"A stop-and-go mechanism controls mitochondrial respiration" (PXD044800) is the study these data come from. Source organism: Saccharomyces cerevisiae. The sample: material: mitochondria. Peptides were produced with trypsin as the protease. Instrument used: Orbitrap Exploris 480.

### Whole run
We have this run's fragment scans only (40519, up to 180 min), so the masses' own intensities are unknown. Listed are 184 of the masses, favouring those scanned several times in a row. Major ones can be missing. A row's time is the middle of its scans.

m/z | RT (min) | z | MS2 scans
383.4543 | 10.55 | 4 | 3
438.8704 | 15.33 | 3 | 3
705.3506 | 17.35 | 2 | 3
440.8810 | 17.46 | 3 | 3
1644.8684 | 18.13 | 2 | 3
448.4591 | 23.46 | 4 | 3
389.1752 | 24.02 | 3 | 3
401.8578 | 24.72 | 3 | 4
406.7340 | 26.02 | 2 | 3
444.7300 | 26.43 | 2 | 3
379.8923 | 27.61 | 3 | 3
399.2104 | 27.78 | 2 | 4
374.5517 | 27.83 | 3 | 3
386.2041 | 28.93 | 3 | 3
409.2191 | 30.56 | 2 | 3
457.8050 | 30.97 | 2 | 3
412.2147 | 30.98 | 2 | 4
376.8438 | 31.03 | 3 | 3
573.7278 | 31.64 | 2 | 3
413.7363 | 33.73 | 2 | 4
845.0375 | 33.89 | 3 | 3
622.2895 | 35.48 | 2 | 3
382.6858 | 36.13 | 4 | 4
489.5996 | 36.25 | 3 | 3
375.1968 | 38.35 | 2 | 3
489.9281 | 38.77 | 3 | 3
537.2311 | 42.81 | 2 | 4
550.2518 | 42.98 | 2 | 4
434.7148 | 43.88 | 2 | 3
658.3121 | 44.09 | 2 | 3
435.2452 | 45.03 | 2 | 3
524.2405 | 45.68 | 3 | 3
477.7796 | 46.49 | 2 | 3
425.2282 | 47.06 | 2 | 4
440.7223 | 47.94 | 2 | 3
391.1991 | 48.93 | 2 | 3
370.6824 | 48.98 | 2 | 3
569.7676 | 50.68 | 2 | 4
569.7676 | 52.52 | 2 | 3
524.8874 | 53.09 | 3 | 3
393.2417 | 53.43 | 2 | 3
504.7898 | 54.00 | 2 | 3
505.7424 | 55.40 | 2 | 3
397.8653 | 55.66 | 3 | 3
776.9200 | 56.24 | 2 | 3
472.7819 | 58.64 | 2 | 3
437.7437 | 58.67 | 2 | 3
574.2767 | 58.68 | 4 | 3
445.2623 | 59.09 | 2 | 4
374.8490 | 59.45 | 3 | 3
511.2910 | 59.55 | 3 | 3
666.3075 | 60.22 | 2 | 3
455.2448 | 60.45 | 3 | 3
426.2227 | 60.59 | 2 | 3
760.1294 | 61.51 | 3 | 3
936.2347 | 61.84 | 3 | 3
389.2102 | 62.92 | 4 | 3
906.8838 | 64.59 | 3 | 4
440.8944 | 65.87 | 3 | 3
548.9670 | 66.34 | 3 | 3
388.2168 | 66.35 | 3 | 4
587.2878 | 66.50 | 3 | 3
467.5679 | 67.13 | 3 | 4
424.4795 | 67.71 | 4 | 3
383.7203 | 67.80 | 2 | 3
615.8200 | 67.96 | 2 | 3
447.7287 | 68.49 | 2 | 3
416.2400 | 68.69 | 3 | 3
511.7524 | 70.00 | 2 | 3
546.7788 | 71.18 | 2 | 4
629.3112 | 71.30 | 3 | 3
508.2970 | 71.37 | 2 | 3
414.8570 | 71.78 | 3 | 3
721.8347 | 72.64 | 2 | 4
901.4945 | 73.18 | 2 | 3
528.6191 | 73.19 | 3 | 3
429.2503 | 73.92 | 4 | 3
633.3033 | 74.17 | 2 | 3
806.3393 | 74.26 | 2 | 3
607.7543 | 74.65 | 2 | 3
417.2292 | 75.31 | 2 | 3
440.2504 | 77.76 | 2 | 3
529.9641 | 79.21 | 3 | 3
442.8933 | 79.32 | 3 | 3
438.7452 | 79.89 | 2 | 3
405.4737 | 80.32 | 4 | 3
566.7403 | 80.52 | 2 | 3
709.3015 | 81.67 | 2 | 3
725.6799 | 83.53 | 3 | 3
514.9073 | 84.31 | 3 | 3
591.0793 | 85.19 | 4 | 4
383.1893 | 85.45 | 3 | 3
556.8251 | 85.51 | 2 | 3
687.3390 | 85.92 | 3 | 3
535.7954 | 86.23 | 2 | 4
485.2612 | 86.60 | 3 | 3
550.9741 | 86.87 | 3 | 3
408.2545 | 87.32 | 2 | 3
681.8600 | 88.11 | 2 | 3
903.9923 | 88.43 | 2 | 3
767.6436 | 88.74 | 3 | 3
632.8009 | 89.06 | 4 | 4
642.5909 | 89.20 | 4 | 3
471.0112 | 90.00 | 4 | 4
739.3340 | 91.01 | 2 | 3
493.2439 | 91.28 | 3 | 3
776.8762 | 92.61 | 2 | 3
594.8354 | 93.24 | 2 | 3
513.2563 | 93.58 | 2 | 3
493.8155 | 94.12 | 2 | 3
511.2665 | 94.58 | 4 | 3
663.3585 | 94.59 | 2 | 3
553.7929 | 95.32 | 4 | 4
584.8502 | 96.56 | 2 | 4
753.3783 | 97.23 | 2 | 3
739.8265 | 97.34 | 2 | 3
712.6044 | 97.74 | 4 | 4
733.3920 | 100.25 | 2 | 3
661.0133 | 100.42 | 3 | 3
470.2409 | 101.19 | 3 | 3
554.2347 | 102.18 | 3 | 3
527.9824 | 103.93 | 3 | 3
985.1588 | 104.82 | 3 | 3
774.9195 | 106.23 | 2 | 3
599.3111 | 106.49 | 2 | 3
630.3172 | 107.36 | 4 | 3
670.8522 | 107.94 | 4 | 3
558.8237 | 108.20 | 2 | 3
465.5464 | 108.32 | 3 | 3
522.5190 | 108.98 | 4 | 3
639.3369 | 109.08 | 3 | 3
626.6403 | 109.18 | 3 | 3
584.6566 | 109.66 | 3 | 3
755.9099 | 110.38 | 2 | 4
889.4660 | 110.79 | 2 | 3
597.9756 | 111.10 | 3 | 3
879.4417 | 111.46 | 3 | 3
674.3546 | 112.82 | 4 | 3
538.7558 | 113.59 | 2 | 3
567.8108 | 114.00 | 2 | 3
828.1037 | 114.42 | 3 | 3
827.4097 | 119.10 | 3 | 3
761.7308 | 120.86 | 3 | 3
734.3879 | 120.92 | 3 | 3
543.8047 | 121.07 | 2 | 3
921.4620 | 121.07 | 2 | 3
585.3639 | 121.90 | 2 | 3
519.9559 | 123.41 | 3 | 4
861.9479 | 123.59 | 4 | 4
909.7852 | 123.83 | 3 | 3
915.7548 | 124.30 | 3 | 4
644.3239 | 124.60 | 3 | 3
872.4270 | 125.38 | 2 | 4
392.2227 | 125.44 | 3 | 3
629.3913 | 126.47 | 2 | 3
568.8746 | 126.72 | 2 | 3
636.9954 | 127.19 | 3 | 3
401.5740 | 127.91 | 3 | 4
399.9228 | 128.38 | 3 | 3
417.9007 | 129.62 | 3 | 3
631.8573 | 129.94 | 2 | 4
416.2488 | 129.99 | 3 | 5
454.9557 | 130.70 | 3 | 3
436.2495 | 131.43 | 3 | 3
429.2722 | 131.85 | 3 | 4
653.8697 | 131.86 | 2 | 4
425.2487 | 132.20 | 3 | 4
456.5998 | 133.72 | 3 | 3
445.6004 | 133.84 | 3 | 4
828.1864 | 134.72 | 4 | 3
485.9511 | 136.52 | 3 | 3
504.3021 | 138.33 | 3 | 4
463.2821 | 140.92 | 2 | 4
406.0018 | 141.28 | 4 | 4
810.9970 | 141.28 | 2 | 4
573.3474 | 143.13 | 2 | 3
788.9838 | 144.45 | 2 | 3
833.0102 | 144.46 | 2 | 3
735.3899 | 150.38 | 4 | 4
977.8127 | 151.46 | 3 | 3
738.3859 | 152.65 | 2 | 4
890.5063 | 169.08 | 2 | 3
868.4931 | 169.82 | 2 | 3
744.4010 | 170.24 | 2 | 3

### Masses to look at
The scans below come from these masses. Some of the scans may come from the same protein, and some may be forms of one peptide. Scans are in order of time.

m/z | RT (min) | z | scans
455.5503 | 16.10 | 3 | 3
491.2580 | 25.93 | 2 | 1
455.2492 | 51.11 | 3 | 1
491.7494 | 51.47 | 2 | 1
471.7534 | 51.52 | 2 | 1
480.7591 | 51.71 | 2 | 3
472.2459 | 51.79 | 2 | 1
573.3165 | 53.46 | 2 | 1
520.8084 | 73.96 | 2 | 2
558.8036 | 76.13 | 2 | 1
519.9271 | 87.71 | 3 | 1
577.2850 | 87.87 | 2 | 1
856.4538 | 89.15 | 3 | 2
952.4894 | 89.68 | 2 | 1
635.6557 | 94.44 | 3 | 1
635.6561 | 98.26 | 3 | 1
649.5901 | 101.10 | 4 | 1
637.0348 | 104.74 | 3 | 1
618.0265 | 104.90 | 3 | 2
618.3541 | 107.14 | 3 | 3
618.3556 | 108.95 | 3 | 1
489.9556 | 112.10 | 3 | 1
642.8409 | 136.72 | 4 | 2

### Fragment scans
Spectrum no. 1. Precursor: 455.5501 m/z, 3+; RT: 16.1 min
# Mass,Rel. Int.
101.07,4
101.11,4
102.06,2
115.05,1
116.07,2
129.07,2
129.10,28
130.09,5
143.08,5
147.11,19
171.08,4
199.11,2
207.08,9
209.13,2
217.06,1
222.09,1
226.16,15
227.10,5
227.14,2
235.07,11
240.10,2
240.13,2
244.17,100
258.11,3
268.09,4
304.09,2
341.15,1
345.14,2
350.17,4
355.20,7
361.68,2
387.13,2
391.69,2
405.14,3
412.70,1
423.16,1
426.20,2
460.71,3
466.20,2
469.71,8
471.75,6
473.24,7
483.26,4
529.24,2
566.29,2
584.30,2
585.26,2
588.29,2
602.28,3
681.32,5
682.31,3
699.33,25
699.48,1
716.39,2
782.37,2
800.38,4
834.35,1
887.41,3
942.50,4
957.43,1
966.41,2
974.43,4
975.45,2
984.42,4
Candidate: M(ox)SSTPEKQTDPK
How sure: 99%
What each peak is: 244.17 y2, 129.10 y1-H2O, 699.33 int PEKQTD, 147.11 y1, 226.16 y2-H2O, 235.07 b2, 207.08 a2, 355.20 int PEK, 473.24 int KQTD, 471.75 y8^2+, 130.09 y1-NH3, 227.10 int PE, 171.08 b2-CH4SO, 101.07 imm Q, 101.11 imm K, 942.50 y8, 483.26 int PEKQ, 405.14 b4-H2O, 258.11 b3-CH4SO, 199.11 int TP, 716.39 y6, 345.14 int QTD, 588.29 y5, 304.09 b3-H2O, 102.06 imm E, 227.14 y2-NH3, 423.16 b4, 217.06 b2-H2O

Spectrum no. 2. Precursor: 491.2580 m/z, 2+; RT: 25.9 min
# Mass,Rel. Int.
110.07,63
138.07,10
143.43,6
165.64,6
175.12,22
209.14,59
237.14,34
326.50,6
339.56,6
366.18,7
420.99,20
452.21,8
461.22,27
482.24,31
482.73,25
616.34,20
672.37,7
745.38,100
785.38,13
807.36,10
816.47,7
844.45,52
Candidate: HVEAVK(fo)DR
How sure: 85%
Also possible: another sequence or form - 15%
What each peak is: 745.38 y6, 110.07 imm H, 209.14 a2, 844.45 y7, 237.14 b2, 175.12 y1, 616.34 y5, 366.18 b3

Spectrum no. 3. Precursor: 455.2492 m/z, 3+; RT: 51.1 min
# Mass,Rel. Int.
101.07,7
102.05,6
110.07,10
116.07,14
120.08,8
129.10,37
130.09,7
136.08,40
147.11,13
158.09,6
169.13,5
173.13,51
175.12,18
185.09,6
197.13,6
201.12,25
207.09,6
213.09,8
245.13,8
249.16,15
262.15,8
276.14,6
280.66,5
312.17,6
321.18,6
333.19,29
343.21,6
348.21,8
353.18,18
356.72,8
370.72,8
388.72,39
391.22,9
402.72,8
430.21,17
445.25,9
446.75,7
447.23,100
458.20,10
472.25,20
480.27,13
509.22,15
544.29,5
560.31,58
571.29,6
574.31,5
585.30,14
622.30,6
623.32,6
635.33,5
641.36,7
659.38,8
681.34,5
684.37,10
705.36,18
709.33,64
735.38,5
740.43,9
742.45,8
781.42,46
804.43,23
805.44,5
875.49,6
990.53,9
Candidate: M(ox)KKVSDVLNASR
How sure: 98%
What each peak is: 447.23 y4, 560.31 y5, 333.19 y3, 804.43 b7, 472.25 y9-NH3^2+, 353.18 b6^2+, 175.12 y1, 705.36 b6, 430.21 y4-NH3, 740.43 b7-CH4SO, 402.72 b7^2+, 262.15 y2, 245.13 y2-NH3, 659.38 y6, 641.36 b6-CH4SO, 158.09 y1-NH3, 276.14 b2, 280.66 y5^2+

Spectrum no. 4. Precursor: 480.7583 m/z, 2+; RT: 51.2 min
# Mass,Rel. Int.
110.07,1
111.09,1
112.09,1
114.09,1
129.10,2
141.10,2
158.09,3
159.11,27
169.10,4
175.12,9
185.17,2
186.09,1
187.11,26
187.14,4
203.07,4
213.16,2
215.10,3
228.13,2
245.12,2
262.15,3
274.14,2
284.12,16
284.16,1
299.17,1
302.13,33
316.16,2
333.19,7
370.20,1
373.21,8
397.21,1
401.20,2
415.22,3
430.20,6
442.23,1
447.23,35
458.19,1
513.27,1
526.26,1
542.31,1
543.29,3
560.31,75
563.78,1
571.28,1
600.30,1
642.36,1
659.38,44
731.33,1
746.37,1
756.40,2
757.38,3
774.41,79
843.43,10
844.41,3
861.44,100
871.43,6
Relative to scan 3, the neutral mass is about 403.22 Da lighter. Recurring here: scan 3's y1, y2, y3, y4, y5 and y6. Shifted by that mass: that scan's b6 to 302.13 (b3 here), b7 to 401.20 (b4 here).
Candidate: VSDVLNASR
How sure: 99%
What each peak is: 861.44 y8, 774.41 y7, 560.31 y5, 659.38 y6, 447.23 y4, 302.13 b3, 159.11 a2, 187.11 b2, 284.12 b3-H2O, 843.43 y8-H2O, 175.12 y1, 373.21 a4, 333.19 y3, 430.20 y4-NH3, 169.10 b2-H2O, 203.07 int SD, 543.29 y5-NH3, 262.15 y2, 757.38 y7-NH3, 415.22 int SDVL, 844.41 y8-NH3, 158.09 y1-NH3, 215.10 int DV, 245.12 y2-NH3, 401.20 b4, 228.13 int LN, 316.16 y3-NH3, 185.17 int VL-CO, 213.16 int VL, 274.14 a3, 756.40 y7-H2O, 299.17 int LNA, 186.09 int NA, 542.31 y5-H2O, 442.23 int DVLN, 112.09 imm R-NH3, 642.36 y6-NH3

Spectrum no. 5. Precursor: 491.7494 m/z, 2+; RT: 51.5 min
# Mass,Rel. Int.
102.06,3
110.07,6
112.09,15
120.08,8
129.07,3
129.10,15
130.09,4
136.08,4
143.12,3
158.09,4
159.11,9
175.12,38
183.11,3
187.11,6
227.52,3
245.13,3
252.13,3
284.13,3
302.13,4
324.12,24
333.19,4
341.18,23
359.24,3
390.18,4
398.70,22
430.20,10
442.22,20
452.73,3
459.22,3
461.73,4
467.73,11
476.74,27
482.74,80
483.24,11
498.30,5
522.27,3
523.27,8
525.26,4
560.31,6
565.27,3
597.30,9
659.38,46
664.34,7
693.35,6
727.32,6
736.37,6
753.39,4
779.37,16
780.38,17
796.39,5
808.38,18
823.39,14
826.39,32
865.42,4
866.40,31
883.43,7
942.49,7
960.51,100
Against scan 4, the neutral mass is about 21.98 Da heavier. The peaks in common include that scan's b2, y1, y3, y5 and y6. Shifted by that mass: that scan's b3 to 324.12, y7 to 796.39, y8 to 883.43.
Candidate: VSDVLNASR and a sodium ion in place of a proton (+21.982 Da), position not fixed by the fragments
How sure: 90%
What each peak is: 482.74 precursor-H2O^2+, 659.38 y6, 175.12 y1, 866.40 y8-NH3, 324.12 b3, 398.70 y7^2+, 442.22 y8^2+, 808.38 b8, 780.38 a8, 779.37 y7-NH3, 112.09 imm R-NH3, 483.24 precursor-NH3^2+, 430.20 y4-NH3, 159.11 a2, 883.43 y8, 187.11 b2, 560.31 y5, 796.39 y7, 158.09 y1-NH3, 865.42 y8-H2O, 390.18 y7-NH3^2+, 333.19 y3, 245.13 y2-NH3

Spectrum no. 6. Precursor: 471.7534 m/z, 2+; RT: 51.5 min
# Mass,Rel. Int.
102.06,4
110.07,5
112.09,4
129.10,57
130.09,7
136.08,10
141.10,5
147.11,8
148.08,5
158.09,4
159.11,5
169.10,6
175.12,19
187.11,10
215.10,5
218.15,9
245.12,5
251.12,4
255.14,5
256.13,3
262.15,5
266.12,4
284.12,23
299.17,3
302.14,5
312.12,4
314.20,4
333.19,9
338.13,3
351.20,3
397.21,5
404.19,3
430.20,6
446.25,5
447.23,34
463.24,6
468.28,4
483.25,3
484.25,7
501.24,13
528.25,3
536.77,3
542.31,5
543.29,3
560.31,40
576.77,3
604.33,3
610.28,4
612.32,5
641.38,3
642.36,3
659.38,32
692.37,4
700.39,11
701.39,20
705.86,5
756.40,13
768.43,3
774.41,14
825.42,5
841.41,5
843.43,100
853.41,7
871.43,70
Compared with scan 4, the neutral mass is about 18.01 Da lighter. The peaks in common include that scan's b2, y1, y2, y3, y4, y5 and y6. Moved by the same mass: that scan's b3 to 284.12, y7 to 756.40, y8 to 843.43.
Candidate: VSD(-h2o)VLNASR
How sure: 70%
Also possible: VS(-h2o)DVLNASR - 15%
Same sequence; the site is what is uncertain.
What each peak is under the best match: 843.43 y8, 560.31 y5, 447.23 y4, 659.38 y6, 284.12 b3, 175.12 y1, 756.40 y7, 187.11 b2, 333.19 y3, 169.10 b2-H2O, 430.20 y4-NH3, 463.24 precursor-NH3^2+, 825.42 y8-H2O, 262.15 y2, 542.31 y5-H2O, 245.12 y2-NH3, 159.11 a2, 158.09 y1-NH3, 112.09 imm R-NH3, 266.12 b3-H2O, 299.17 int LNA, 256.13 a3, 543.29 y5-NH3, 642.36 y6-NH3

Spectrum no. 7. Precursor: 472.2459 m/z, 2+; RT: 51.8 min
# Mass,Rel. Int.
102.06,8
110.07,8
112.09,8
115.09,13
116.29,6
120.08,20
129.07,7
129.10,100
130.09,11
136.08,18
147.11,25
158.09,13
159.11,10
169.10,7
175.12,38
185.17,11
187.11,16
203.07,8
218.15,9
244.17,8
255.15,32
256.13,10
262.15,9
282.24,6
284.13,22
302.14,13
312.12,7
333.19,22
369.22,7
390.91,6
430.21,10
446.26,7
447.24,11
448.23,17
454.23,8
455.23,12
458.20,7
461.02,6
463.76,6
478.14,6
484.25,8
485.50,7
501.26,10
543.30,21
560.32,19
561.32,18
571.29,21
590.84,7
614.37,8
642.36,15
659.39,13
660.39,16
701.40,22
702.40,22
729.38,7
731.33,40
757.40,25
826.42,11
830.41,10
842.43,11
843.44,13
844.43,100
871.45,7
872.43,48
Candidate: none found

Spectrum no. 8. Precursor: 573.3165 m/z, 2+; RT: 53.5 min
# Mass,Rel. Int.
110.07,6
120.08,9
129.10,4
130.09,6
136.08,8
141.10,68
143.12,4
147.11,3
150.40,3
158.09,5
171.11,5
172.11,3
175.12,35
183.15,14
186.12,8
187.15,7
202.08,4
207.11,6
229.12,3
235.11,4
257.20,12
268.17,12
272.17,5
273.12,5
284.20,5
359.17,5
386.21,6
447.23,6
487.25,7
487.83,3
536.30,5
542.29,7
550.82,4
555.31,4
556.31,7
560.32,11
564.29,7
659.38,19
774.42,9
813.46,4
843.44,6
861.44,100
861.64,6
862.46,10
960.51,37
Compared with scan 4, the neutral mass is about 185.12 Da heavier. Recurring here: that scan's y1, y4, y5, y6, y7 and y8. Moved by the same mass: that scan's b3 to 487.25 (b4 here).
Candidate: K(cam)VSDVLNASR
How sure: 65%
Also possible: (cam)-KVSDVLNASR - 20%
Same sequence; the site is what is uncertain.
What each peak is under the best match: 861.44 y8, 960.51 y9, 175.12 y1, 659.38 y6, 268.17 b2-NH3, 257.20 a2, 560.32 y5, 774.42 y7, 487.25 b4, 386.21 int LNAS, 447.23 y4, 843.44 y8-H2O, 158.09 y1-NH3, 273.12 int NAS, 813.46 b7

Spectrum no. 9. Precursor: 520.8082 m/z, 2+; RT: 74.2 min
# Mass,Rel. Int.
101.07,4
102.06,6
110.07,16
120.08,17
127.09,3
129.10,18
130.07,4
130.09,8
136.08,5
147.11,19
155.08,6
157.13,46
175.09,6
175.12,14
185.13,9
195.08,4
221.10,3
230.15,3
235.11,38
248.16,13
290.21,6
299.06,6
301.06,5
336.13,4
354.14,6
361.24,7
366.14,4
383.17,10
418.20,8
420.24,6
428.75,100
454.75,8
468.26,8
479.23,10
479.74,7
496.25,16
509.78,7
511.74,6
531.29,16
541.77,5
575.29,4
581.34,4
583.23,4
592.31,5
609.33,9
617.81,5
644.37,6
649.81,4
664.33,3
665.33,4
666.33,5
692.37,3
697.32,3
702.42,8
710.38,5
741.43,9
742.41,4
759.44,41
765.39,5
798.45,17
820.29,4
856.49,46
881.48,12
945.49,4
Candidate: AIPGNNILTK
How sure: 99%
What each peak is: 428.75 y8^2+, 856.49 y8, 157.13 a2, 759.44 y7, 147.11 y1, 129.10 y1-H2O, 496.25 int PGNNI, 248.16 y2, 383.17 int PGNN, 741.43 y7-H2O, 185.13 b2, 609.33 int PGNNIL, 702.42 y6, 130.09 y1-NH3, 361.24 y3, 420.24 y8-NH3^2+, 155.08 int PG, 742.41 y7-NH3, 230.15 y2-H2O, 127.09 int PG-CO

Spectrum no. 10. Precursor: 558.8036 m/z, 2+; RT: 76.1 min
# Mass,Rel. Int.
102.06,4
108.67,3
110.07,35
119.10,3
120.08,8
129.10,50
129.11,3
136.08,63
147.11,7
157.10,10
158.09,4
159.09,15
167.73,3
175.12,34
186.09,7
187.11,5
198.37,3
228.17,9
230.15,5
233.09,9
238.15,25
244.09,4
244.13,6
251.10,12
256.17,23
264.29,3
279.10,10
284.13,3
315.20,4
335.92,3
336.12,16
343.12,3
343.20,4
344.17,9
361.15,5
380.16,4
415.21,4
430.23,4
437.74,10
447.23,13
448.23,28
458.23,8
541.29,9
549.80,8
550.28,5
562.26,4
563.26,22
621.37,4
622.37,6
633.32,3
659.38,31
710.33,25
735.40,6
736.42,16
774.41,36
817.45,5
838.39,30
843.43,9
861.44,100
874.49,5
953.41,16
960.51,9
Compared with scan 4, the neutral mass is about 156.09 Da heavier. Recurring here: scan 4's y1, y4, y6, y7 and y8. Shifted by that mass: scan 4's b2 to 343.20 (b3 here), b3 to 458.23 (b4 here).
Candidate: K(fo)VSDVLNASR
How sure: 50%
Also possible: (fo)-KVSDVLNASR - 40%
Same sequence; the site is what is uncertain.
What each peak is under the best match: 861.44 y8, 129.10 a1, 774.41 y7, 175.12 y1, 659.38 y6, 238.15 b2-H2O, 256.17 b2, 447.23 y4, 960.51 y9, 228.17 a2, 843.43 y8-H2O, 458.23 b4, 549.80 precursor-H2O^2+, 186.09 int NA, 187.11 int VS, 158.09 y1-NH3, 343.20 b3, 430.23 a4, 315.20 a3, 129.11 imm R

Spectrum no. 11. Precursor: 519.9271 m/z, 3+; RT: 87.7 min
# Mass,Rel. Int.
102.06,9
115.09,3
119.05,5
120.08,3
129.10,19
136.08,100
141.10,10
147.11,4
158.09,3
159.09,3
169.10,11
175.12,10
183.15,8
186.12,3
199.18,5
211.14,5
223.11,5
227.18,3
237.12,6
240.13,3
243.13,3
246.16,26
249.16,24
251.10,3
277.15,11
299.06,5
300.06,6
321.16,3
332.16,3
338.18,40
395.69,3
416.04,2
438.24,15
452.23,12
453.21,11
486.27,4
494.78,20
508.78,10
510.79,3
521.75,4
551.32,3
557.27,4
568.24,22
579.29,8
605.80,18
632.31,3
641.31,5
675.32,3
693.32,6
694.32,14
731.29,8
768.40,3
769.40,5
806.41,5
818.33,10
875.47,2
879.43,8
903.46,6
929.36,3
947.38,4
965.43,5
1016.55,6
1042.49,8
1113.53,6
Candidate: YLAPAYK(cam)DFADAR
How sure: 90%
What each peak is: 136.08 imm Y, 246.16 y2, 249.16 a2, 605.80 y10^2+, 694.32 y6, 169.10 int AP, 277.15 b2, 141.10 int AP-CO, 175.12 y1, 1042.49 y8, 879.43 y7, 579.29 y5, 1113.53 y9, 641.31 y11^2+, 557.27 y9^2+, 521.75 y8^2+, 120.08 imm F, 158.09 y1-NH3, 332.16 int PAY, 240.13 int APA, 632.31 y11-H2O^2+

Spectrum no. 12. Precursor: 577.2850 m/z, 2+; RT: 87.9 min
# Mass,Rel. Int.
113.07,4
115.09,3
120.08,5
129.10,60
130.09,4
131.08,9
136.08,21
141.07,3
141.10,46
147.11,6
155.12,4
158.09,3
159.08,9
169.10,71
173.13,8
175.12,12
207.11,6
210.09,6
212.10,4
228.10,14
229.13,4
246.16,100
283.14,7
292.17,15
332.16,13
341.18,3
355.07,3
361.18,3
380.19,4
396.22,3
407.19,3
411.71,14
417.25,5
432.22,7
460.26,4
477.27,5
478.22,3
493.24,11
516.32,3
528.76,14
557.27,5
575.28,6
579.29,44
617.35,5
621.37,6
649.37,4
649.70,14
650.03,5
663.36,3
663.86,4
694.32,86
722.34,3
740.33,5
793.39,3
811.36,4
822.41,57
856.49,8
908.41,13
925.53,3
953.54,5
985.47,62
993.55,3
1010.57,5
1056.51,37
Relative to scan 11, the neutral mass is about 404.20 Da lighter. Shared peaks include that scan's y1, y2, y5 and y6.
Candidate: PAYKDFADAR
How sure: 99%
What each peak is: 246.16 y2, 694.32 y6, 169.10 b2, 985.47 y8, 822.41 y7, 141.10 a2, 579.29 y5, 1056.51 y9, 136.08 imm Y, 292.17 int YK, 528.76 y9^2+, 411.71 y7^2+, 332.16 b3, 908.41 b8, 175.12 y1, 493.24 y8^2+, 432.22 y4, 575.28 b5, 557.27 b5-H2O, 120.08 imm F, 229.13 y2-NH3, 361.18 y3, 407.19 int YKD, 158.09 y1-NH3, 793.39 b7

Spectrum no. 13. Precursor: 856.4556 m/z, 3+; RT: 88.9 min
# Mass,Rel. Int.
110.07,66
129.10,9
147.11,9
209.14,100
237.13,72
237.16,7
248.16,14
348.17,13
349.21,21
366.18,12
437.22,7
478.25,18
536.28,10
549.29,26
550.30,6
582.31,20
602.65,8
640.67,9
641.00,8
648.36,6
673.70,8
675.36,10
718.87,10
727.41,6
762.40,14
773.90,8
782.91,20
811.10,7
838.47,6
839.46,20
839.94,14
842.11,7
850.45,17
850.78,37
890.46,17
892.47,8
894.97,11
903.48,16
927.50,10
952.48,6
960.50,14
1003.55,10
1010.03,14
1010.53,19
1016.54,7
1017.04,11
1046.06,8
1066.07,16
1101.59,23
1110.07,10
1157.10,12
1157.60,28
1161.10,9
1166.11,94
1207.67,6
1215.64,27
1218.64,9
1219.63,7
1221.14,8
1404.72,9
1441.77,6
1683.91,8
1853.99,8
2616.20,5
Candidate: HVEAVKDRIDSVSQLQNVAETTK
How sure: 99%
What each peak is: 209.14 a2, 1166.11 y21^2+, 237.13 b2, 110.07 imm H, 850.78 precursor-NH3^3+, 1157.60 y21-NH3^2+, 1215.64 y22^2+, 549.29 y5, 1101.59 y20^2+, 349.21 y3, 582.31 b10^2+, 839.46 b15^2+, 782.91 b14^2+, 1010.53 b18^2+ isotope, 478.25 y4, 850.45 precursor-H2O^3+, 890.46 y8, 903.48 b16^2+, 1066.07 y19^2+, 762.40 y7, 960.50 b17^2+, 248.16 y2, 1010.03 b18^2+, 348.17 b3-H2O, 1157.10 y21-H2O^2+, 366.18 b3, 894.97 y16^2+, 1017.04 y18^2+ isotope, 675.36 b12^2+, 1110.07 b20^2+, 536.28 b5, 1003.55 y9, 718.87 b13^2+, 129.10 y1-H2O, 1404.72 y13, 147.11 y1, 1218.64 y11, 773.90 b14-H2O^2+, 437.22 b4, 1016.54 y18^2+, 648.36 y6, 952.48 y17^2+

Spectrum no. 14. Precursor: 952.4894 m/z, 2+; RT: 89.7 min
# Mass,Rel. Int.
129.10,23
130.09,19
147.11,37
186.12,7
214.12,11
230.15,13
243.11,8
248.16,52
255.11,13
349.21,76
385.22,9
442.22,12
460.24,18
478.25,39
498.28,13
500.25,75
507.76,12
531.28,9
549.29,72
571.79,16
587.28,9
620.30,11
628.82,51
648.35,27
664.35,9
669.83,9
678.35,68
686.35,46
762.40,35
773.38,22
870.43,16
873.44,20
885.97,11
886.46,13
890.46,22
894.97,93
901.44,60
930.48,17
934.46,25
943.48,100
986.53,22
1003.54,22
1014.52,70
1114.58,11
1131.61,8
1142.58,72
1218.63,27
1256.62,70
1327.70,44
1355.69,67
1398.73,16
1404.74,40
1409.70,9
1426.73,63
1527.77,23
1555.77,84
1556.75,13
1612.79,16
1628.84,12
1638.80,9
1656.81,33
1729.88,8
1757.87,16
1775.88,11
Relative to scan 13, this peptide measures about 663.38 Da lighter. Recurring here: that scan's y5, y6, y7, y8, y9, y11, y13 and y16^2+. Moved by the same mass, divided by the ion's charge: that scan's b15^2+ to 507.76 (b9^2+ here), b16^2+ to 571.79 (b10^2+ here), b17^2+ to 628.82 (b11^2+ here), b18^2+ to 678.35 (b12^2+ here).
Candidate: DRIDSVSQLQNVAETTK
How sure: 99%
What each peak is: 943.48 precursor-H2O^2+, 894.97 y16^2+, 1555.77 b14, 349.21 y3, 500.25 b4, 1142.58 b10, 549.29 y5, 1256.62 b11, 1014.52 b9, 678.35 b12^2+, 1355.69 b12, 1426.73 b13, 901.44 b8, 248.16 y2, 628.82 b11^2+, 686.35 b6, 1327.70 a12, 1404.74 y13, 478.25 y4, 147.11 y1, 762.40 y7, 1656.81 b15, 1218.63 y11, 648.35 y6, 1527.77 a14, 129.10 y1-H2O, 1003.54 y9, 986.53 a9, 890.46 y8, 773.38 b7, 873.44 a8, 130.09 y1-NH3, 460.24 y4-H2O, 571.79 b10^2+, 1398.73 a13, 1757.87 b16, 870.43 b16-H2O^2+, 255.11 b2-NH3, 886.46 y16-NH3^2+, 230.15 y2-H2O, 442.22 b8-H2O^2+, 507.76 b9^2+, 1114.58 y10-NH3, 885.97 y16-H2O^2+, 214.12 int NV, 620.30 b11-NH3^2+, 1409.70 b13-NH3, 587.28 b5, 1638.80 b15-H2O, 385.22 b3, 669.83 b12-NH3^2+, 531.28 y5-H2O, 243.11 int QN, 1131.61 y10, 186.12 int NV-CO

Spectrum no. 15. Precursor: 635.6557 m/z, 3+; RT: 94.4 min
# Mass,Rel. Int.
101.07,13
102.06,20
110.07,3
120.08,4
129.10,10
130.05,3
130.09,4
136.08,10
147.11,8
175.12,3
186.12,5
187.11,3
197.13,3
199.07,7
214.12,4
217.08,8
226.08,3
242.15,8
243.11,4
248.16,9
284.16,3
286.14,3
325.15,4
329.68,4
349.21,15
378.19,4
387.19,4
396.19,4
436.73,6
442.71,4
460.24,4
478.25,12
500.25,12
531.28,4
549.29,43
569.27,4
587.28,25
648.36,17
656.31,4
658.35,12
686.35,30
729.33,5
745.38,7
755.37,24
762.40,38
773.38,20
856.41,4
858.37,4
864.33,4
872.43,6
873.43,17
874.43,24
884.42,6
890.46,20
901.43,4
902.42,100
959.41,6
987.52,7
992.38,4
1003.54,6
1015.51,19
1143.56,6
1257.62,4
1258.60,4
Against scan 14, the neutral mass is about 0.98 Da heavier. Shared peaks include scan 14's y2, y3, y4, y5, y6, y7, y8 and y9. Shifted by that mass: scan 14's b8 to 902.42, b9 to 1015.51, b10 to 1143.56.
Candidate: DRIDSVSQ(deam)LQNVAETTK
How sure: 99%
What each peak is: 902.42 b8, 549.29 y5, 762.40 y7, 686.35 b6, 587.28 b5, 755.37 b7-H2O, 874.43 a8, 773.38 b7, 890.46 y8, 102.06 imm E, 1015.51 b9, 648.36 y6, 873.43 y8-NH3, 349.21 y3, 101.07 imm Q, 478.25 y4, 658.35 a6, 500.25 b4, 129.10 y1-H2O, 248.16 y2, 147.11 y1, 217.08 int SQ(deam), 242.15 int LQ, 199.07 int SQ(deam)-H2O, 745.38 y7-NH3, 1003.54 y9, 436.73 y8-H2O^2+, 1143.56 b10, 884.42 b8-H2O, 186.12 int NV-CO, 442.71 b8-H2O^2+, 378.19 b7-H2O^2+, 387.19 b7^2+, 569.27 b5-H2O, 130.09 y1-NH3, 531.28 y5-H2O, 460.24 y4-H2O, 214.12 int NV, 243.11 int QN, 187.11 int SV

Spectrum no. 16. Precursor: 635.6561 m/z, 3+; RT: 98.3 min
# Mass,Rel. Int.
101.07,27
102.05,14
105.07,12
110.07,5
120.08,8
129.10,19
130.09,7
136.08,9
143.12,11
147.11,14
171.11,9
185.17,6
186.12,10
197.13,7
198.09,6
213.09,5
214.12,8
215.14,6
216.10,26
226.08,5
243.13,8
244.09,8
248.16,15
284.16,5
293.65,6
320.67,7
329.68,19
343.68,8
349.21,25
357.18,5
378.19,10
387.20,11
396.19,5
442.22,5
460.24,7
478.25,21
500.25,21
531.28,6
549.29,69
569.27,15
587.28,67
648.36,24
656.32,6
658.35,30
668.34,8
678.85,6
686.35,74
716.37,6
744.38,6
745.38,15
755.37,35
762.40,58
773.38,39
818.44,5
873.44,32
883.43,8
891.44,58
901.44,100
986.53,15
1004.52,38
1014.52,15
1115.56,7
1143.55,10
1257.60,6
Same precursor as scan 15, but 4 min later. A modification may sit on another residue here, which would move the fragments between the two sites. Recurring here: scan 15's b10, y1, y2, y3, y4, y5, y6 and y7.
Candidate: DRIDSVSQLQ(deam)NVAETTK
How sure: 99%
What each peak is: 901.44 b8, 686.35 b6, 549.29 y5, 587.28 b5, 762.40 y7, 891.44 y8, 773.38 b7, 1004.52 y9, 755.37 b7-H2O, 873.44 y8-H2O, 658.35 a6, 101.07 imm Q, 216.10 int SQ, 349.21 y3, 648.36 y6, 478.25 y4, 500.25 b4, 129.10 y1-H2O, 745.38 y7-NH3, 569.27 b5-H2O, 986.53 y9-H2O, 1014.52 b9, 248.16 y2, 147.11 y1, 102.05 imm E, 143.12 int VA-CO, 387.20 b7^2+, 186.12 int NV-CO, 378.19 b7-H2O^2+, 1143.55 b10, 171.11 int VA, 243.13 int LQ(deam), 214.12 int NV, 244.09 int Q(deam)N, 343.68 b6^2+, 883.43 b8-H2O, 668.34 b6-H2O, 1115.56 y10-NH3, 130.09 y1-NH3, 460.24 y4-H2O, 1257.60 b11, 198.09 int SQ-H2O, 531.28 y5-H2O, 215.14 int LQ(deam)-CO, 744.38 y7-H2O, 678.85 b12^2+, 357.18 int LQ(deam)N, 442.22 b8-H2O^2+

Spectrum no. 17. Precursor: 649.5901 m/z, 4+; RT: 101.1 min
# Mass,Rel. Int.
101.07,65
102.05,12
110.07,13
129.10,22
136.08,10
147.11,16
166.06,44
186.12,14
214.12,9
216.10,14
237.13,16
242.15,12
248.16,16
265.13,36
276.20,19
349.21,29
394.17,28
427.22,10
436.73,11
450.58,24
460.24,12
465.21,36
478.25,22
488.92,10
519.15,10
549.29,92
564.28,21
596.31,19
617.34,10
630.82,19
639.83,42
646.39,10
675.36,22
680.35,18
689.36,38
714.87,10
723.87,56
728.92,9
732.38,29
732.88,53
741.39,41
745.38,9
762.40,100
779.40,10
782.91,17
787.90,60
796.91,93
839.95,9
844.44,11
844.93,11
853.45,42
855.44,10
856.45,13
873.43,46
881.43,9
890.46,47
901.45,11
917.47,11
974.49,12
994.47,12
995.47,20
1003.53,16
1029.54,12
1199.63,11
Relative to scan 13, the neutral mass is about 27.99 Da heavier. Recurring here: scan 13's y1, y2, y3, y4, y5, y7, y8 and y9. Shifted by that mass, divided by the ion's charge: that scan's b3 to 394.17, b4 to 465.21, b5 to 564.28, b10^2+ to 596.31, b12^2+ to 689.36.
Candidate: (fo)-HVEAVKDRIDSVSQLQNVAETTK
How sure: 75%
Also possible: another sequence or form - 25%
What each peak is: 762.40 y7, 796.91 b14^2+, 549.29 y5, 101.07 imm Q, 787.90 b14-H2O^2+, 723.87 b13-H2O^2+, 732.88 b13^2+, 890.46 y8, 873.43 y8-NH3, 166.06 b1, 853.45 b15^2+, 639.83 b11^2+, 689.36 b12^2+, 265.13 b2, 465.21 b4, 349.21 y3, 394.17 b3, 478.25 y4, 129.10 y1-H2O, 564.28 b5, 630.82 b11-H2O^2+, 596.31 b10^2+, 680.35 b12-H2O^2+, 248.16 y2, 147.11 y1, 1003.53 y9, 237.13 a2, 216.10 int SQ, 186.12 int NV-CO, 110.07 imm H, 242.15 int QL, 460.24 y4-H2O, 974.49 b17^2+, 102.05 imm E, 917.47 b16^2+, 844.93 b15-NH3^2+, 844.44 b15-H2O^2+, 436.73 y8-H2O^2+, 488.92 b13^3+, 745.38 y7-NH3, 214.12 int NV

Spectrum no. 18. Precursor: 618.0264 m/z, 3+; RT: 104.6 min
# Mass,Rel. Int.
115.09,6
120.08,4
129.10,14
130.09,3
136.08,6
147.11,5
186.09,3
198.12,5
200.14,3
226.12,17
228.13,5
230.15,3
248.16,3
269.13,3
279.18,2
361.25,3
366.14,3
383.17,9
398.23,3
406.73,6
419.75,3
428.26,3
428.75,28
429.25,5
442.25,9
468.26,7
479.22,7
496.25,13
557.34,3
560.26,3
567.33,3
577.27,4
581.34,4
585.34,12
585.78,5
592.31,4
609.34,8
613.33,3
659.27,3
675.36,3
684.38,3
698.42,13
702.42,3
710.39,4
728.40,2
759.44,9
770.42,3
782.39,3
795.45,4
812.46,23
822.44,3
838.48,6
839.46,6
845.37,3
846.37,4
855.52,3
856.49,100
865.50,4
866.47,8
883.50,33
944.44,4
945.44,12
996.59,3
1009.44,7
Relative to scan 9, this peptide measures about 811.46 Da heavier. Shared peaks include that scan's y1, y2, y3, y6, y7, y8 and y8^2+. Moved by the same mass: that scan's b2 to 996.59 (b10 here).
Candidate: AKANSIINAIPGNNILTK
How sure: 99%
What each peak is: 856.49 y8, 883.50 b9, 428.75 y8^2+, 812.46 b8, 129.10 y1-H2O, 698.42 b7, 496.25 int PGNNI, 585.34 b6, 759.44 y7, 383.17 int PGNN, 442.25 b9^2+, 866.47 b9-NH3, 839.46 y8-NH3, 838.48 y8-H2O, 406.73 b8^2+, 147.11 y1, 228.13 int IN, 865.50 b9-H2O, 248.16 y2, 702.42 y6, 996.59 b10, 419.75 y8-H2O^2+, 567.33 b6-H2O, 200.14 b2, 361.25 y3, 398.23 b8-NH3^2+, 186.09 int AN, 230.15 y2-H2O, 269.13 int PGN, 130.09 y1-NH3

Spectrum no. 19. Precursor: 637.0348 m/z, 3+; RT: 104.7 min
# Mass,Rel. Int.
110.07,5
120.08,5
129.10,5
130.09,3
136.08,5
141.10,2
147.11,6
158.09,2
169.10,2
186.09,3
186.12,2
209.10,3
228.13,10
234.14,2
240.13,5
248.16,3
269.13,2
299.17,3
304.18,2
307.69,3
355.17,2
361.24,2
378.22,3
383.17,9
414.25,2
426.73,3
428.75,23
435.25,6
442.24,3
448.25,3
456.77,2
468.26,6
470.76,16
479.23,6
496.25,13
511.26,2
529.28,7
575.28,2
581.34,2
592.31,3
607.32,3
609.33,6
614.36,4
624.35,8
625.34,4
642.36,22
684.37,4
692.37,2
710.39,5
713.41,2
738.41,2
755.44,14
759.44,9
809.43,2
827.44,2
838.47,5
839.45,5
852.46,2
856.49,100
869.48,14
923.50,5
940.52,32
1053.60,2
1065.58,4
Relative to scan 18, this peptide measures about 57.03 Da heavier. Recurring here: that scan's y1, y2, y3, y7, y8 and y8^2+. Moved by the same mass, divided by the ion's charge: scan 18's b6 to 642.36, b7 to 755.44, b8 to 869.48, b8^2+ to 435.25, b9 to 940.52.
Candidate: AK(cam)ANSIINAIPGNNILTK
How sure: 60%
Also possible: (cam)-AKANSIINAIPGNNILTK - 10%; another sequence or form - 30%
Same sequence; the site is what is uncertain.
What each peak is under the best match: 856.49 y8, 940.52 b9, 428.75 y8^2+, 642.36 b6, 470.76 b9^2+, 755.44 b7, 869.48 b8, 496.25 int PGNNI, 228.13 int IN, 383.17 int PGNN, 759.44 y7, 624.35 b6-H2O, 529.28 b5, 147.11 y1, 435.25 b8^2+, 129.10 y1-H2O, 923.50 b9-NH3, 240.13 b2-NH3, 838.47 y8-H2O, 120.08 b2-H2O^2+, 614.36 a6, 130.09 y1-NH3, 299.17 int INA, 248.16 y2, 186.09 int AN, 426.73 b8-NH3^2+, 378.22 b7^2+, 442.24 b4, 158.09 int AN-CO, 511.26 b5-H2O, 1053.60 b10, 738.41 b7-NH3, 361.24 y3, 414.25 a4, 852.46 b8-NH3, 269.13 int PGN

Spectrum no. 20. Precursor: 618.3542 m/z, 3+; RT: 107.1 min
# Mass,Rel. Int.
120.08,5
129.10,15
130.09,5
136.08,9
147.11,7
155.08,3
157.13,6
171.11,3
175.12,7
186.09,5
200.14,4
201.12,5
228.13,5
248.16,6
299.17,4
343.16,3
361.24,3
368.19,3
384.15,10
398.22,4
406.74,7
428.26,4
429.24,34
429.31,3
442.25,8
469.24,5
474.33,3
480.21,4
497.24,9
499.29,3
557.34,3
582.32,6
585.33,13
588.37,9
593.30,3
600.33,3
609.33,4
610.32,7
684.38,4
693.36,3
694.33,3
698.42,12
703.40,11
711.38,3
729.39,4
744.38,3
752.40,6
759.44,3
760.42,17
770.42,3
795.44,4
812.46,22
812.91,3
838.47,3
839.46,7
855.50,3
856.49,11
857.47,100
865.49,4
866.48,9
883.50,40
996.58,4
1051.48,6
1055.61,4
Relative to scan 18, the neutral mass is about 0.98 Da heavier. The peaks in common include scan 18's b8, b8^2+, b9, b9^2+, b10, y1, y2 and y3. Moved by the same mass, divided by the ion's charge: that scan's y6 to 703.40, y7 to 760.42, y8 to 857.47, y8^2+ to 429.24.
Candidate: AKANSIINAIPGN(deam)NILTK
How sure: 90%
Also possible: AKANSIINAIPGNN(deam)ILTK - 5%
Same sequence; the site is what is uncertain.
What each peak is under the best match: 857.47 y8, 883.50 b9, 429.24 y8^2+, 812.46 b8, 760.42 y7, 129.10 y1-H2O, 585.33 b6, 698.42 b7, 703.40 y6, 384.15 int PGN(deam)N, 497.24 int PGN(deam)NI, 866.48 b9-NH3, 588.37 y5, 442.25 b9^2+, 147.11 y1, 610.32 int PGN(deam)NIL, 406.74 b8^2+, 839.46 y8-H2O, 248.16 y2, 130.09 y1-NH3, 186.09 int AN, 201.12 int SI, 228.13 int IN, 996.58 b10, 865.49 b9-H2O, 299.17 int INA, 795.44 b8-NH3, 200.14 b2, 398.22 b8-NH3^2+, 368.19 b4-NH3, 361.24 y3, 155.08 int PG, 855.50 a9, 343.16 int N(deam)NI, 557.34 a6, 474.33 y4

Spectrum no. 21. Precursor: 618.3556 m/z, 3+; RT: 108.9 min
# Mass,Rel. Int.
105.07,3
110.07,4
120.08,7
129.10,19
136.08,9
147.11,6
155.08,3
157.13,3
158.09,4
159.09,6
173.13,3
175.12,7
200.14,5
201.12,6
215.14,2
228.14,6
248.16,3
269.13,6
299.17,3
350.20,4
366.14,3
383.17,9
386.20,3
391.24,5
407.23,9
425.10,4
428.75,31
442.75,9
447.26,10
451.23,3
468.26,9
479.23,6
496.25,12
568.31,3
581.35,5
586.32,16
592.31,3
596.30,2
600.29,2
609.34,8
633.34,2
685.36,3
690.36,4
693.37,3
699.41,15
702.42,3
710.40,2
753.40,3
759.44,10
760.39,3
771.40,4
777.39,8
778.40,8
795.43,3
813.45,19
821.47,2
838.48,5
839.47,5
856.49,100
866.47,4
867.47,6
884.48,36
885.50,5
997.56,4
The same precursor as scan 20, but 2 min later. A modification may sit on another residue here, which would move the fragments between the two sites. The peaks in common include scan 20's b2, y1 and y2.
Candidate: AKAN(deam)SIINAIPGNNILTK
How sure: 95%
What each peak is: 856.49 y8, 884.48 b9, 428.75 y8^2+, 813.45 b8, 129.10 y1-H2O, 586.32 b6, 699.41 b7, 496.25 int PGNNI, 759.44 y7, 383.17 int PGNN, 442.75 b9^2+, 407.23 b8^2+, 609.34 int PGNNIL, 147.11 y1, 201.12 int SI, 228.14 int IN, 867.47 b9-NH3, 269.13 int PGN, 838.48 y8-H2O, 839.47 y8-NH3, 200.14 b2, 997.56 b10, 690.36 b14^2+, 866.47 b9-H2O, 350.20 b7^2+, 702.42 y6, 299.17 int INA, 248.16 y2, 155.08 int PG, 795.43 b8-H2O, 386.20 b4, 173.13 int SI-CO, 568.31 b6-H2O, 215.14 int LT, 633.34 b13^2+

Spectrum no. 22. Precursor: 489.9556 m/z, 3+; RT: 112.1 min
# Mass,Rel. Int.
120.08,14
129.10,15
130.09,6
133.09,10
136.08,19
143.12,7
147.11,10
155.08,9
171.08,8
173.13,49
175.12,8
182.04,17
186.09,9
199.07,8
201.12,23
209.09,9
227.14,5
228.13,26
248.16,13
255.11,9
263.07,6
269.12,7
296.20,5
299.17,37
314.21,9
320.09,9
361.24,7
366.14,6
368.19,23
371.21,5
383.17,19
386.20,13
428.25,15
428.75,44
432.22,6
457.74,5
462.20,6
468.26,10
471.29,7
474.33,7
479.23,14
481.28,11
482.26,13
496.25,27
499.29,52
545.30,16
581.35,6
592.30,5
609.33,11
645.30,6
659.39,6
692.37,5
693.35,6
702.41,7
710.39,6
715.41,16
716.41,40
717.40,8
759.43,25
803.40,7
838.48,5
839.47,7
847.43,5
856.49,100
Against scan 18, the neutral mass is about 384.21 Da lighter. Recurring here: scan 18's y1, y2, y3, y6, y7, y8 and y8^2+. Shifted by that mass: scan 18's b6 to 201.12 (b2 here), b7 to 314.21 (b3 here), b8 to 428.25 (b4 here), b9 to 499.29 (b5 here).
Candidate: SIINAIPGNNILTK
How sure: 99%
What each peak is: 856.49 y8, 499.29 b5, 173.13 a2, 428.75 y8^2+, 299.17 int INA, 496.25 int PGNNI, 228.13 int IN, 759.43 y7, 201.12 b2, 383.17 int PGNN, 129.10 y1-H2O, 428.25 b4, 482.26 b5-NH3, 248.16 y2, 609.33 int PGNNIL, 481.28 b5-H2O, 147.11 y1, 314.21 b3, 155.08 int PG, 186.09 int NA, 269.12 int PGN, 839.47 y8-NH3, 702.41 y6, 361.24 y3, 474.33 y4, 471.29 a5, 130.09 y1-NH3, 296.20 b3-H2O, 838.48 y8-H2O

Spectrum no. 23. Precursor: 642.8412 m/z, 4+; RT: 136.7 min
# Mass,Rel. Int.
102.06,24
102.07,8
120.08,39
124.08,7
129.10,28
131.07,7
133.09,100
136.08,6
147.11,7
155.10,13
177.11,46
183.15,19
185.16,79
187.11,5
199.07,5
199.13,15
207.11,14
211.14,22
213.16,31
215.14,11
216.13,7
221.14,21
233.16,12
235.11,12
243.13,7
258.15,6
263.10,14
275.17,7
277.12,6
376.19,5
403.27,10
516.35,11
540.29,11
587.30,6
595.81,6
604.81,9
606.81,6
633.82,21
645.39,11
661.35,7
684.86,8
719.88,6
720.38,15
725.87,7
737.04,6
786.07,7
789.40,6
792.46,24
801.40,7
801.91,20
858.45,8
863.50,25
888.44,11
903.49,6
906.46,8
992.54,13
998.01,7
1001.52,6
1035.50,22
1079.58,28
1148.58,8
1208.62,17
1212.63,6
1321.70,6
Candidate: VLFDVSKETVELESEAFELKQK
How sure: 99%
What each peak is: 185.16 a2, 120.08 imm F, 213.16 b2, 1079.58 y9, 129.10 y1-H2O, 863.50 y7, 102.06 imm E, 792.46 y6, 1208.62 y10, 992.54 y8, 540.29 y9^2+, 645.39 y5, 516.35 y4, 403.27 y3, 604.81 y10^2+, 147.11 y1, 661.35 b6, 998.01 y17^2+, 275.17 y2, 786.07 y20^3+, 725.87 y12^2+, 258.15 y2-NH3, 737.04 y19^3+, 1321.70 y11, 595.81 y10-H2O^2+, 1001.52 b9-H2O, 376.19 int LFD

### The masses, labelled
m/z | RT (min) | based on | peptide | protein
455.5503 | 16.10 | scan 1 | M(ox)SSTPEKQTDPK | ATP4
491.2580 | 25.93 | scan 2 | HVEAVK(fo)DR | ATP4
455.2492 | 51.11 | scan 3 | M(ox)KKVSDVLNASR | ATP4
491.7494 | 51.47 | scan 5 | VSDVLNASR plus a sodium ion in place of a proton (+21.982 Da), site not determined | ATP4
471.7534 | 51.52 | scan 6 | VSD(-h2o)VLNASR (site uncertain) | ATP4
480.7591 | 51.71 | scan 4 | VSDVLNASR | ATP4
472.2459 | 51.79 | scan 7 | unknown | -
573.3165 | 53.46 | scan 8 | K(cam)VSDVLNASR (site uncertain) | ATP4
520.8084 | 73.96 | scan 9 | AIPGNNILTK | ATP4
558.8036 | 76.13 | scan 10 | K(fo)VSDVLNASR (site uncertain) | ATP4
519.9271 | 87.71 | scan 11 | YLAPAYK(cam)DFADAR | ATP4
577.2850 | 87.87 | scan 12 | PAYKDFADAR | ATP4
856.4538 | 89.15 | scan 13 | HVEAVKDRIDSVSQLQNVAETTK | ATP4
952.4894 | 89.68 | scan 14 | DRIDSVSQLQNVAETTK | ATP4
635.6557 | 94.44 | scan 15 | DRIDSVSQ(deam)LQNVAETTK | ATP4
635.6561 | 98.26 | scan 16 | DRIDSVSQLQ(deam)NVAETTK | ATP4
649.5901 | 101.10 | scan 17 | (fo)-HVEAVKDRIDSVSQLQNVAETTK (uncertain) | ATP4, if the peptide is right
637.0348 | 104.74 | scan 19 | AK(cam)ANSIINAIPGNNILTK (uncertain) | ATP4, if the peptide is right
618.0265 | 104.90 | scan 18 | AKANSIINAIPGNNILTK | ATP4
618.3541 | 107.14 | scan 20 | AKANSIINAIPGN(deam)NILTK (site uncertain) | ATP4
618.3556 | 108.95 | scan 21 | AKAN(deam)SIINAIPGNNILTK | ATP4
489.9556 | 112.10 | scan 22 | SIINAIPGNNILTK | ATP4
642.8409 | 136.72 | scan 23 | VLFDVSKETVELESEAFELKQK | ATP4

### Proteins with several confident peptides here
- Scans 1, 2, 3, 4, 5, 6, 8, 9, 10, 11, 12, 13, 14, 15, 16, 18, 20, 21, 22 and 23: 13 peptides of ATP synthase subunit 4, mitochondrial (ATP4, P05626). These scans cover residues 36-65, 107-131 and 134-178 of its 244 residues. Scans 17 and 19 may belong here too.